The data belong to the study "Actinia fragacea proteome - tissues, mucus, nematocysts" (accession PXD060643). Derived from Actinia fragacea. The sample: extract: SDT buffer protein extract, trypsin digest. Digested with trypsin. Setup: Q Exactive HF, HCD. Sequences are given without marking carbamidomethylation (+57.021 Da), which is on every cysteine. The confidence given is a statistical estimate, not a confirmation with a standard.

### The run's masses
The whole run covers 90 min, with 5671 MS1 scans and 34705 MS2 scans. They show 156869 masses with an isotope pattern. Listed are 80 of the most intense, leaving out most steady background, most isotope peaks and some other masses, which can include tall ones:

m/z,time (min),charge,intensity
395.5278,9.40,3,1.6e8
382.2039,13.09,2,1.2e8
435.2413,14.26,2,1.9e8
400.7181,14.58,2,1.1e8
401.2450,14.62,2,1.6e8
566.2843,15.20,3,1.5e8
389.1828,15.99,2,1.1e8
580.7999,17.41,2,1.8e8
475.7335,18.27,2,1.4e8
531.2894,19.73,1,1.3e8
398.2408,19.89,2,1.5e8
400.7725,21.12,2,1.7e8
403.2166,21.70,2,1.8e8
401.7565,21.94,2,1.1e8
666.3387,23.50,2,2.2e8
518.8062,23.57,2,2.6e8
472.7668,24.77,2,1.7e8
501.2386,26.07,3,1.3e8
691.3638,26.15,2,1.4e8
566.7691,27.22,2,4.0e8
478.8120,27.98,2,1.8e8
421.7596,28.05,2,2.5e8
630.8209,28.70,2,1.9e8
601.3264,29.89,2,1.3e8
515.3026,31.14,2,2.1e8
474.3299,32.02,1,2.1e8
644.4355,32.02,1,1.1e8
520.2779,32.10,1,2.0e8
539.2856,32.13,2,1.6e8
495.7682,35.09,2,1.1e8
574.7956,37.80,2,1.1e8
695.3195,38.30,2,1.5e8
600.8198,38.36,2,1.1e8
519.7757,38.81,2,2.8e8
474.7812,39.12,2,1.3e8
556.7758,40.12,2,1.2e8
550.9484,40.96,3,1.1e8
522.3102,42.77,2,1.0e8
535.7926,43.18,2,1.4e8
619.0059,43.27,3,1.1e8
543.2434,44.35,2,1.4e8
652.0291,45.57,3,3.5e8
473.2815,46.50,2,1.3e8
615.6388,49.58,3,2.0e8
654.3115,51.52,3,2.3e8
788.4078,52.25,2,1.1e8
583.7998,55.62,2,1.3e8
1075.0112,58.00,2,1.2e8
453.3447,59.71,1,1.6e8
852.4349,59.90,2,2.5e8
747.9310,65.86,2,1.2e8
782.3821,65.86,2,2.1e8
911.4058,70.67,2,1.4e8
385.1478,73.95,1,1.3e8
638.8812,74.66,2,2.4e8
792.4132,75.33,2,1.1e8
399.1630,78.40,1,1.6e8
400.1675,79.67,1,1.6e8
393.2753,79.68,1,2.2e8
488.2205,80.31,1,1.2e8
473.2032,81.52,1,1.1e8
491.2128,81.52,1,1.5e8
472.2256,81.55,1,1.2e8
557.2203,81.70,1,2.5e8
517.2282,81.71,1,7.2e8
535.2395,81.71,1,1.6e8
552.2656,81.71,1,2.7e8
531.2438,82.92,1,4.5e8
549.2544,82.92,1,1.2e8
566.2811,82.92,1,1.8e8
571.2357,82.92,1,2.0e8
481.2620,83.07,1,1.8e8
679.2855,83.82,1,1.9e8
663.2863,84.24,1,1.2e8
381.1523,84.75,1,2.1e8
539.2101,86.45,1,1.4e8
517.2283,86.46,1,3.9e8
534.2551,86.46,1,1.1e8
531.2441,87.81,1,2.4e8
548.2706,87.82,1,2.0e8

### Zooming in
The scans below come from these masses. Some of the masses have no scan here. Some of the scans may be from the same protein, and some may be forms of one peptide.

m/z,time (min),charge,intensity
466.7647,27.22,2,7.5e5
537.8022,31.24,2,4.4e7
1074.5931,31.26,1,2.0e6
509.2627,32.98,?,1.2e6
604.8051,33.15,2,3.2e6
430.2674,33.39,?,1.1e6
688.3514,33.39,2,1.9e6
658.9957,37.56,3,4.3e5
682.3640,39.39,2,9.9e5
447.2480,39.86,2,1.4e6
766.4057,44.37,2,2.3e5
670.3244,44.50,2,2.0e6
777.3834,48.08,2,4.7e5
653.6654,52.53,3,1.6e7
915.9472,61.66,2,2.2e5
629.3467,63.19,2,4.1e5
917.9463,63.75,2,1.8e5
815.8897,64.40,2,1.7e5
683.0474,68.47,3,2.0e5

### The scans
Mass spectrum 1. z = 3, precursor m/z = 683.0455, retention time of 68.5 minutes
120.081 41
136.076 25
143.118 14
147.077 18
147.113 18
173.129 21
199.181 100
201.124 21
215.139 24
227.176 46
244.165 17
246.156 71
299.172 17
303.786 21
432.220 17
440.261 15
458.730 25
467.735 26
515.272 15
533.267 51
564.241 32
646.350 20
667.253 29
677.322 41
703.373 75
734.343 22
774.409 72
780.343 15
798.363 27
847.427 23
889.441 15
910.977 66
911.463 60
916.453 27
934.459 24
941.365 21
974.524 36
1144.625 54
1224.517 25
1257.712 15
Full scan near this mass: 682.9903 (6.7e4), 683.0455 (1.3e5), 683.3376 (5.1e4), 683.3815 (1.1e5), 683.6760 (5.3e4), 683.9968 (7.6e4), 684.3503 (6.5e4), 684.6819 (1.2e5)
Peak assignments:
173.129	IS-CO internal
199.181	a2
201.124	IS internal
215.139	LT internal
227.176	b2
246.156	y2
432.220	y4
533.267	y5
564.241	PVDDH internal
646.350	y6
677.322	PVDDHI internal
703.373	y7
774.409	y8
910.977	y18++
974.524	y10
1144.625	y12
1257.712	y13
Assignment: ILPVDDHIGISIAGLTADAR
Estimated confidence: 0.99
Also possible: nothing close

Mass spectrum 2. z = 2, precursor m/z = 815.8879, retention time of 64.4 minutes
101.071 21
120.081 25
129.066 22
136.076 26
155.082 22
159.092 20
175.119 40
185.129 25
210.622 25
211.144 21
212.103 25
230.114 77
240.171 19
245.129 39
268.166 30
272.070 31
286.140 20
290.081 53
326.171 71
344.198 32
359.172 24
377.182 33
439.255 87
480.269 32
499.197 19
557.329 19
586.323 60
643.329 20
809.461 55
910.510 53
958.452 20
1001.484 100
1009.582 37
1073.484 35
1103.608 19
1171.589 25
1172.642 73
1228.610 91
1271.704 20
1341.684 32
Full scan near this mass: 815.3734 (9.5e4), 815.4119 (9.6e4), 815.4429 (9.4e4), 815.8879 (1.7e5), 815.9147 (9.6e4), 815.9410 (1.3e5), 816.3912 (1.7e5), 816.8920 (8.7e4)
Peak assignments:
136.076	Y immonium
159.092	W immonium
175.119	y1
272.070	b2-H2O
290.081	b2
377.182	NYV internal
499.197	b5-H2O
1001.484	y7
1171.589	y9
1228.610	y10
1341.684	y11
Assignment: ECIGGIWTNYVYR
Estimated confidence: 0.90
Also possible: nothing close

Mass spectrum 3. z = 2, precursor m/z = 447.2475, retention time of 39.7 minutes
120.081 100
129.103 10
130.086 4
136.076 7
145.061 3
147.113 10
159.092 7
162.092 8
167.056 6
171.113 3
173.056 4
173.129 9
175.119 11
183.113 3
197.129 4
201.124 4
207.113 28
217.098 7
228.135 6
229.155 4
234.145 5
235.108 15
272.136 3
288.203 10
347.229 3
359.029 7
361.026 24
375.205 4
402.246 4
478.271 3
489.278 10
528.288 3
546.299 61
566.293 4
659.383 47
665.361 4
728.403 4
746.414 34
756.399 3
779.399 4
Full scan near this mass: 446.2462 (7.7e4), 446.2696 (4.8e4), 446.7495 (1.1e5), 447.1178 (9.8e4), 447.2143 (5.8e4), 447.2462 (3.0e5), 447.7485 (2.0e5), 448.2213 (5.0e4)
Peak assignments:
120.081	F immonium
145.061	GS internal
171.113	LG internal
173.129	SL-CO internal
175.119	y1
183.113	SL-H2O internal
201.124	SL internal
207.113	a2
217.098	b2-H2O
228.135	LN internal
235.108	b2
272.136	y2-NH3
402.246	y3
489.278	y4
528.288	y5-H2O
546.299	y5
659.383	y6
728.403	y7-H2O
746.414	y7
Assignment: FSLGSLNR
Estimated confidence: 0.99
Also possible: nothing close

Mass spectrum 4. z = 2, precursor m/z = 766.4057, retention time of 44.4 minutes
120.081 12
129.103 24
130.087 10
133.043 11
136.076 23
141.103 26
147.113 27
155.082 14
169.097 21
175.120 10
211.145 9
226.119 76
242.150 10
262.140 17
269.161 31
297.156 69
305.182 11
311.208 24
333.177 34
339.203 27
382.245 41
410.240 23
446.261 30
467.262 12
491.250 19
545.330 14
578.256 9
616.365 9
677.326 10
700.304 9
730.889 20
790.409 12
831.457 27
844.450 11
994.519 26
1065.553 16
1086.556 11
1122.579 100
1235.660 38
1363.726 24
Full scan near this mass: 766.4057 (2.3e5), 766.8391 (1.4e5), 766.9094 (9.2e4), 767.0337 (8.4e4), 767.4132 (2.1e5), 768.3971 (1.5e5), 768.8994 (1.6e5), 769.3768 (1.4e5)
Peak assignments:
129.103	y1-H2O
130.087	y1-NH3
136.076	Y immonium
141.103	a2
147.113	y1
155.082	PG internal
169.097	b2
226.119	b3
242.150	GAI internal
262.140	y2
269.161	a4
297.156	b4
333.177	y3
339.203	PGAI internal
382.245	a5
410.240	b5
446.261	y4
467.262	b6
545.330	y5
616.365	y6
730.889	y15++
831.457	y8
994.519	y9
1065.553	y10
1086.556	b12
1122.579	y11
1235.660	y12
1363.726	y14
Assignment: APGAIGAYSQAVIADK
Estimated confidence: 0.90
Also possible: nothing close

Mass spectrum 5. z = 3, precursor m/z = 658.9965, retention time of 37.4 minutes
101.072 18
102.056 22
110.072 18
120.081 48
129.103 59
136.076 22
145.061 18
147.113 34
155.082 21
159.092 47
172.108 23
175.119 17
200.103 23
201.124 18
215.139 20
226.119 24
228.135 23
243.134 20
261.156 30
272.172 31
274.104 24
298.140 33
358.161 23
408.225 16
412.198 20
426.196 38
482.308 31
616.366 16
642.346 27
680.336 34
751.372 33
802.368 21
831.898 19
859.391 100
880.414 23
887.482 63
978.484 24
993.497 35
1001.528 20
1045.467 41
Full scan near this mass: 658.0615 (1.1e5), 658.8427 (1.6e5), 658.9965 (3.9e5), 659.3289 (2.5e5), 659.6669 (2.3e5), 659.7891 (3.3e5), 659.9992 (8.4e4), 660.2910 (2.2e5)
Peak assignments:
101.072	a1
102.056	E immonium
110.072	H immonium
120.081	F immonium
129.103	y1-H2O
147.113	y1
172.108	a2
200.103	b2
261.156	y2
408.225	y3
426.196	b8-H2O++
680.336	y7
751.372	y8
831.898	y16++
880.414	y9
993.497	y10
Assignment: QALTNM(ox)GHILEAGGSAFNK
Estimated confidence: 0.98
Also possible: nothing close

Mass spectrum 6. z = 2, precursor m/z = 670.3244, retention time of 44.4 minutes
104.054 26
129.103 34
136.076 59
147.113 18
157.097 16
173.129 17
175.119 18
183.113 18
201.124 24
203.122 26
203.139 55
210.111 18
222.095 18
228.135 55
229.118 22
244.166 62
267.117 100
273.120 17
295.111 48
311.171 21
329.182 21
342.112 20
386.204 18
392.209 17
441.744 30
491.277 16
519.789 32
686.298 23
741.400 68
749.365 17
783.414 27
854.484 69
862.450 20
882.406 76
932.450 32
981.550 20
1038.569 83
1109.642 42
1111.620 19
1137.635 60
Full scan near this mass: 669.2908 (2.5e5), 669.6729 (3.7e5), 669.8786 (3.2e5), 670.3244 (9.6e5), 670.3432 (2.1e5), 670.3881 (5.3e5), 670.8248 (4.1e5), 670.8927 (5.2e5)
Peak assignments:
104.054	M immonium
129.103	y1-H2O
136.076	Y immonium
147.113	y1
244.166	y2
267.117	a2
273.120	SGQ internal
295.111	b2
386.204	ISGQ internal
932.450	y9
Assignment: MYISGQLGMDPK
Estimated confidence: 0.70
Also possible: nothing close

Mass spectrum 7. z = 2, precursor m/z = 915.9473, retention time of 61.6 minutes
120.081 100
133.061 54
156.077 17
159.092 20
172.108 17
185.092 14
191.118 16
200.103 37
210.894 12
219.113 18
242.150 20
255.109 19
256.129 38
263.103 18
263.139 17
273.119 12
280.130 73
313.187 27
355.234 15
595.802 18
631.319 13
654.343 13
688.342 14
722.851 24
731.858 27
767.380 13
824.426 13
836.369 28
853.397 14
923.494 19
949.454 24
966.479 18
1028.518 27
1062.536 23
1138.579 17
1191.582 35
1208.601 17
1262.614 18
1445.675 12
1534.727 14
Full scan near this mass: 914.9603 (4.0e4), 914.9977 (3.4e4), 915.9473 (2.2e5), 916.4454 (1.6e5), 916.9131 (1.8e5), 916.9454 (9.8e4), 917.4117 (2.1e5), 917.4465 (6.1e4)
Peak assignments:
120.081	F immonium
133.061	y1
172.108	a2
191.118	AF-CO internal
200.103	b2
219.113	AF internal
263.103	y2-NH3
273.119	AGGS internal
280.130	y2
313.187	b3
595.802	b11-H2O++
631.319	b12-H2O++
688.342	b14-H2O++
731.858	b15-H2O++
767.380	b16-H2O++
836.369	b8-NH3
853.397	b8
949.454	b9-NH3
966.479	b9
1062.536	b10-NH3
1191.582	b11-NH3
1208.601	b11
1262.614	b12-NH3
1534.727	b16-NH3
Assignment: QALTNMGHILEAGGSAFN
Estimated confidence: 0.90
Also possible: nothing close

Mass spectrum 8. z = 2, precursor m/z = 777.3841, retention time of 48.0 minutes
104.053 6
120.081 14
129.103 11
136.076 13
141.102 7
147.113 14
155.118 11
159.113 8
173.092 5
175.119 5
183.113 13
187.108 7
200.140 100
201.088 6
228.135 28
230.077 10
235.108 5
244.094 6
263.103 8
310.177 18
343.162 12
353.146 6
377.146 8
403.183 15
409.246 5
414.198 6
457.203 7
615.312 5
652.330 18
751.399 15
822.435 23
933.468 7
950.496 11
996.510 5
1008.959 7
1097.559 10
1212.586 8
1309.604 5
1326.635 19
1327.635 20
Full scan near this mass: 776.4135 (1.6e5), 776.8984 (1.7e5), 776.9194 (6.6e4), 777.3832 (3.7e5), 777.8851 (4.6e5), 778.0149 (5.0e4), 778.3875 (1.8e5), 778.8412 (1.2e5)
Peak assignments:
120.081	F immonium
129.103	y1-H2O
136.076	Y immonium
147.113	y1
200.140	a2
228.135	b2
230.077	ND internal
235.108	DF-CO internal
244.094	NE internal
263.103	DF internal
310.177	y2
343.162	IND internal
377.146	NDF internal
409.246	y3
414.198	AVNE internal
457.203	b4
652.330	y5
751.399	y6
822.435	y7
933.468	y8-NH3
950.496	y8
1097.559	y9
1212.586	y10
1309.604	y11-NH3
1326.635	y11
1327.635	y11 13C
Assignment: NINDFQAVNEVYK
Estimated confidence: 0.99
Also possible: nothing close

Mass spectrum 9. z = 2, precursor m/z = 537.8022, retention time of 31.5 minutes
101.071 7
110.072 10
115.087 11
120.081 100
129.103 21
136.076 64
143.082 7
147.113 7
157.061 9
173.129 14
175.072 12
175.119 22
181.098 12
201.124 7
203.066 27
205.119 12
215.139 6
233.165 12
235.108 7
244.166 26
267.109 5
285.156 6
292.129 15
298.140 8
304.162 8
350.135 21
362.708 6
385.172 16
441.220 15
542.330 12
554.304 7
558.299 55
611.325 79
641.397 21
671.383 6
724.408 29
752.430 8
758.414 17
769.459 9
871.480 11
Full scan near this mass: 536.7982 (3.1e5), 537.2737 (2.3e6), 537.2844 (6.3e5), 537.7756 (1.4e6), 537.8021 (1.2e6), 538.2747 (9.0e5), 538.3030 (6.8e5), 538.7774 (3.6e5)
Peak assignments:
101.071	Q immonium
115.087	a2
129.103	y1-H2O
136.076	Y immonium
143.082	b2
147.113	y1
244.166	y2
285.156	VAN internal
542.330	y5
641.397	y6
752.430	y7-NH3
769.459	y7
Assignment: AAYQVANLPK
Estimated confidence: 0.99
Also possible: nothing close

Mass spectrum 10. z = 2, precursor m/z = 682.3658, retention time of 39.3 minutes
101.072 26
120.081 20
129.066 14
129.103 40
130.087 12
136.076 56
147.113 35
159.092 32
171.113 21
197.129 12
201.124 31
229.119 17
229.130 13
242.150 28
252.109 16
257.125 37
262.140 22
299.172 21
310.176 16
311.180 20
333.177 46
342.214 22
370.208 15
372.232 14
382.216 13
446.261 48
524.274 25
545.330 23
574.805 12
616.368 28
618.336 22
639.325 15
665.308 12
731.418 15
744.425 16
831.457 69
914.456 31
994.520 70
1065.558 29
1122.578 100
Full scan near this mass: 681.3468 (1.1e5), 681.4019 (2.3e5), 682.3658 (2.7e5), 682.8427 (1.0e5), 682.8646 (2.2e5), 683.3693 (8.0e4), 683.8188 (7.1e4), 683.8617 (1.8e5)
Against scan 4, the neutral mass is about 168.08 Da lighter. Shared peaks include that scan's y3, y4, y5, y6, y8, y9, y10 and y11.
Peak assignments:
101.072	a2
129.066	b2
129.103	y1-H2O
130.087	y1-NH3
136.076	Y immonium
147.113	y1
171.113	IG internal
242.150	b3
262.140	y2
299.172	b4
333.177	y3
342.214	a5
370.208	b5
446.261	y4
524.274	y10-H2O++
545.330	y5
616.368	y6
618.336	y12++
744.425	y7
831.457	y8
994.520	y9
1065.558	y10
1122.578	y11
Assignment: GAIGAYSQAVIADK
Estimated confidence: 0.99
Also possible: nothing close

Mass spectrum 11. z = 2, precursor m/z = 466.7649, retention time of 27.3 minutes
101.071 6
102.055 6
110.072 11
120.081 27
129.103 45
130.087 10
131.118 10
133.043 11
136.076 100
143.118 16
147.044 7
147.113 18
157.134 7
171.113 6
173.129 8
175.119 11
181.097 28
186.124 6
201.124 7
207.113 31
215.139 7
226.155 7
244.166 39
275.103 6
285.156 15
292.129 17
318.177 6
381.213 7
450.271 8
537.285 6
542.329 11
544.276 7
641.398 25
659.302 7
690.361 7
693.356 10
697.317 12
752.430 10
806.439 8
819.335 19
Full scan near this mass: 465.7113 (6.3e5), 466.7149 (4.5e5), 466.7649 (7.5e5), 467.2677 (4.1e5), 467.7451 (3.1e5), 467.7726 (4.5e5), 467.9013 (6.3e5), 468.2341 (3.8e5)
Relative to scan 9, the neutral mass is about 142.07 Da lighter. The peaks in common include scan 9's y1, y2, y5 and y6.
Peak assignments:
101.071	Q immonium
129.103	y1-H2O
130.087	y1-NH3
136.076	Y immonium
147.113	y1
226.155	y2-H2O
244.166	y2
275.103	b2-NH3
285.156	VAN internal
292.129	b2
542.329	y5
641.398	y6
752.430	y7-NH3
Assignment: YQVANLPK
Estimated confidence: 0.98
Also possible: nothing close

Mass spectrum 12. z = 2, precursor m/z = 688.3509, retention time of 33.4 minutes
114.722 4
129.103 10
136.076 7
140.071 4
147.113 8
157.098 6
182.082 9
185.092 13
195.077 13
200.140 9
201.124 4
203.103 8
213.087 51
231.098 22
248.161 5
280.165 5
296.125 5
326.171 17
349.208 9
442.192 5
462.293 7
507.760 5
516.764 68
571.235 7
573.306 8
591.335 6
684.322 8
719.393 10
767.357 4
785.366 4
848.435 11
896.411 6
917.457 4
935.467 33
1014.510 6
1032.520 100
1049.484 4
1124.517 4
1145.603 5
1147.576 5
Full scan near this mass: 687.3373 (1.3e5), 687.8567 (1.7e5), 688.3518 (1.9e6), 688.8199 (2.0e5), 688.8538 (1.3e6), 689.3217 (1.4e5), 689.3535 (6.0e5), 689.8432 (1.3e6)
Peak assignments:
129.103	y1-H2O
147.113	y1
157.098	PS-CO internal
185.092	PS internal
203.103	a2
213.087	b2-H2O
231.098	b2
248.161	y2
326.171	b3-H2O
349.208	y3
442.192	PSEQ internal
462.293	y4
507.760	y9-H2O++
516.764	y9++
571.235	PSEQE internal
573.306	y10++
591.335	y5
684.322	PSEQEL internal
719.393	y6
767.357	b7-H2O
785.366	b7
848.435	y7
917.457	y8-H2O
935.467	y8
1014.510	y9-H2O
1032.520	y9
1145.603	y10
Assignment: ETLPSEQELTTK
Estimated confidence: 0.99
Also possible: nothing close

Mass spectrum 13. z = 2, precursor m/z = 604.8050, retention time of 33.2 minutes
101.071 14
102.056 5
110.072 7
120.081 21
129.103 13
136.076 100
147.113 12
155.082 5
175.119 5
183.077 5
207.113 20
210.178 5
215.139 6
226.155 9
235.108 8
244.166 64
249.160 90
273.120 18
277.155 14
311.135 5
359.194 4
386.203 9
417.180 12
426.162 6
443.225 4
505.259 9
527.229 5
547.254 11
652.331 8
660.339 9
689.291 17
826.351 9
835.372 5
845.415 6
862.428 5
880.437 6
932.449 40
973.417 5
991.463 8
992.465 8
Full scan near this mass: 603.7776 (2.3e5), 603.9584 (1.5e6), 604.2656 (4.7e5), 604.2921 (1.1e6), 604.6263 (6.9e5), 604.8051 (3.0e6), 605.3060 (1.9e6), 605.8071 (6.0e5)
Peak assignments:
101.071	Q immonium
129.103	y1-H2O
136.076	Y immonium
147.113	y1
226.155	y2-H2O
244.166	y2
249.160	a2
273.120	SGQ internal
277.155	b2
359.194	y3
386.203	ISGQ internal
417.180	LGMD internal
547.254	y5
660.339	y6
845.415	y8
932.449	y9
Assignment: YISGQLGMDPK
Estimated confidence: 0.99
Also possible: nothing close

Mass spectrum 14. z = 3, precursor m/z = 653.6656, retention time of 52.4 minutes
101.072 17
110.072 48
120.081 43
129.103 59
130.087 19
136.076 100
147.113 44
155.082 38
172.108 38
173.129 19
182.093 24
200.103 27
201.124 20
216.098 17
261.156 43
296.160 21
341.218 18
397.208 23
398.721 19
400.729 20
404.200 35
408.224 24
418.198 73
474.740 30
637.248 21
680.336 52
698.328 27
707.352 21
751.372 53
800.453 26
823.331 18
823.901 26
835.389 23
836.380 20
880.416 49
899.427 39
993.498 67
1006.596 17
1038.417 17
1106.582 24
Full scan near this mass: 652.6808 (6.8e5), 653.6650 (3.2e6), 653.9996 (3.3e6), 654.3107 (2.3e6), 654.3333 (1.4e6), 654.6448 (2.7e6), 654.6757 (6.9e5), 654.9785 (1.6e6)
Against scan 5, this peptide measures about 15.99 Da lighter. Shared peaks include scan 5's b2, y1, y2, y3, y7, y8, y9 and y10. Shifted by that mass, divided by the ion's charge: scan 5's y16++ to 823.901.
Peak assignments:
101.072	a1
110.072	H immonium
120.081	F immonium
129.103	y1-H2O
130.087	y1-NH3
147.113	y1
172.108	a2
182.093	b2-H2O
200.103	b2
216.098	TN internal
261.156	y2
296.160	b3-NH3
397.208	b4-NH3
408.224	y3
418.198	b8-H2O++
474.740	b9-H2O++
680.336	y7
698.328	b7-H2O
707.352	y14-H2O++
751.372	y8
823.901	y16++
835.389	b8-H2O
880.416	y9
993.498	y10
1106.582	y11
Assignment: QALTNMGHILEAGGSAFNK
Estimated confidence: 0.99
Also possible: nothing close

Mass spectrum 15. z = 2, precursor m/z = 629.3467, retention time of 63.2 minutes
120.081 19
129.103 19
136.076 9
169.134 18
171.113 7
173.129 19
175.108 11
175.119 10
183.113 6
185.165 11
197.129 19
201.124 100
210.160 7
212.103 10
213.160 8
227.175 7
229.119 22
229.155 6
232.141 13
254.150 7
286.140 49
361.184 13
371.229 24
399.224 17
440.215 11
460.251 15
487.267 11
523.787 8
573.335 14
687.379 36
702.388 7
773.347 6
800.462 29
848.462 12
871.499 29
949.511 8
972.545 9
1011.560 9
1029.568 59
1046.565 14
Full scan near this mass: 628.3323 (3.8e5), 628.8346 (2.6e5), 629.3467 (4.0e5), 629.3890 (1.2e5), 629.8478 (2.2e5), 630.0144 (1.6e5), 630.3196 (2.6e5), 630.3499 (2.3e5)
Peak assignments:
171.113	IG internal
175.119	y1
185.165	LV-CO internal
201.124	a2
213.160	LV internal
229.119	b2
232.141	y2
286.140	b3
361.184	y3
399.224	LVEG internal
440.215	b5-H2O
460.251	y4
573.335	y5
687.379	y6
800.462	y7
871.499	y8
972.545	y9
1011.560	y10-H2O
1029.568	y10
Assignment: DIGTALNLVEGR
Estimated confidence: 0.99
Also possible: nothing close

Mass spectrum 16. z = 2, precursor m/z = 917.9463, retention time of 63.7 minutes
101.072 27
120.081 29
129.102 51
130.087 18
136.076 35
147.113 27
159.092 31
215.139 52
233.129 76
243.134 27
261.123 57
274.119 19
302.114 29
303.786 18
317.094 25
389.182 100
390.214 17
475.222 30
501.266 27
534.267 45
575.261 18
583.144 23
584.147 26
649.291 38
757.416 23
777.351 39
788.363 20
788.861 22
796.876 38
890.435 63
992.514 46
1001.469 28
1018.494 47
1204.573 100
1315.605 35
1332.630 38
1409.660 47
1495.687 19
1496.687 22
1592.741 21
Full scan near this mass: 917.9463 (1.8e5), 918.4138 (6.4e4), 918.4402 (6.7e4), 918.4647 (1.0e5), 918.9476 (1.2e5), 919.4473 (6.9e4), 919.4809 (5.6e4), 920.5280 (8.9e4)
Peak assignments: nothing assigned
Assignment: no confident match

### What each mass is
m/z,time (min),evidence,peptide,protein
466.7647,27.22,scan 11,YQVANLPK,2-iminobutanoate/2-iminopropanoate deaminase-like isoform X2 (A0A6P8HGF7)
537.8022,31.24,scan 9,AAYQVANLPK,2-iminobutanoate/2-iminopropanoate deaminase-like isoform X2 (A0A6P8HGF7)
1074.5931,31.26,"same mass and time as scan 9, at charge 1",AAYQVANLPK,2-iminobutanoate/2-iminopropanoate deaminase-like isoform X2 (A0A6P8HGF7)
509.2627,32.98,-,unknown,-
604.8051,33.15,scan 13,YISGQLGMDPK,2-iminobutanoate/2-iminopropanoate deaminase-like isoform X2 (A0A6P8HGF7)
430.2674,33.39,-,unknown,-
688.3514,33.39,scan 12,ETLPSEQELTTK,Proteasome subunit alpha type (A0A6P8ICJ1)
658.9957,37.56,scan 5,QALTNM(ox)GHILEAGGSAFNK,2-iminobutanoate/2-iminopropanoate deaminase-like isoform X2 (A0A6P8HGF7)
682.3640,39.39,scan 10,GAIGAYSQAVIADK,2-iminobutanoate/2-iminopropanoate deaminase-like isoform X2 (A0A6P8HGF7)
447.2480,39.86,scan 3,FSLGSLNR,Protein mono-ADP-ribosyltransferase PARP12-like (A0A6P8I9U6)
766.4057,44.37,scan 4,APGAIGAYSQAVIADK,2-iminobutanoate/2-iminopropanoate deaminase-like isoform X2 (A0A6P8HGF7)
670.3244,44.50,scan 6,MYISGQLGMDPK (uncertain),"2-iminobutanoate/2-iminopropanoate deaminase-like isoform X2 (A0A6P8HGF7), if the peptide is right"
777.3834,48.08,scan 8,NINDFQAVNEVYK,2-iminobutanoate/2-iminopropanoate deaminase-like isoform X2 (A0A6P8HGF7)
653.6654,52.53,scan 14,QALTNMGHILEAGGSAFNK,2-iminobutanoate/2-iminopropanoate deaminase-like isoform X2 (A0A6P8HGF7)
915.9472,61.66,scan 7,QALTNMGHILEAGGSAFN,2-iminobutanoate/2-iminopropanoate deaminase-like isoform X2 (A0A6P8HGF7)
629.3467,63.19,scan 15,DIGTALNLVEGR,Huntingtin-interacting protein K-like (A0A6P8HVY0)
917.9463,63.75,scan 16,unknown,-
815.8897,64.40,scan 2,ECIGGIWTNYVYR,Coadhesin-like (A0A6P8I726)
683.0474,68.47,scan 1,ILPVDDHIGISIAGLTADAR,Proteasome subunit alpha type (A0A6P8ICJ1)

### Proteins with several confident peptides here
- Scans 1 and 12: 2 peptides of Proteasome subunit alpha type (LOC116300557, A0A6P8ICJ1, Actinia tenebrosa). These scans cover residues 63-82 and 197-208 of its 274 residues.
- Scans 4, 5, 7, 8, 9, 10, 11, 13 and 14: 8 peptides of 2-iminobutanoate/2-iminopropanoate deaminase-like isoform X2 (LOC116288938, A0A6P8HGF7, Actinia tenebrosa). These scans cover residues 22-37, 40-50, 65-83, 93-105 and 116-125 of its 143 residues. Scan 6 may belong here too.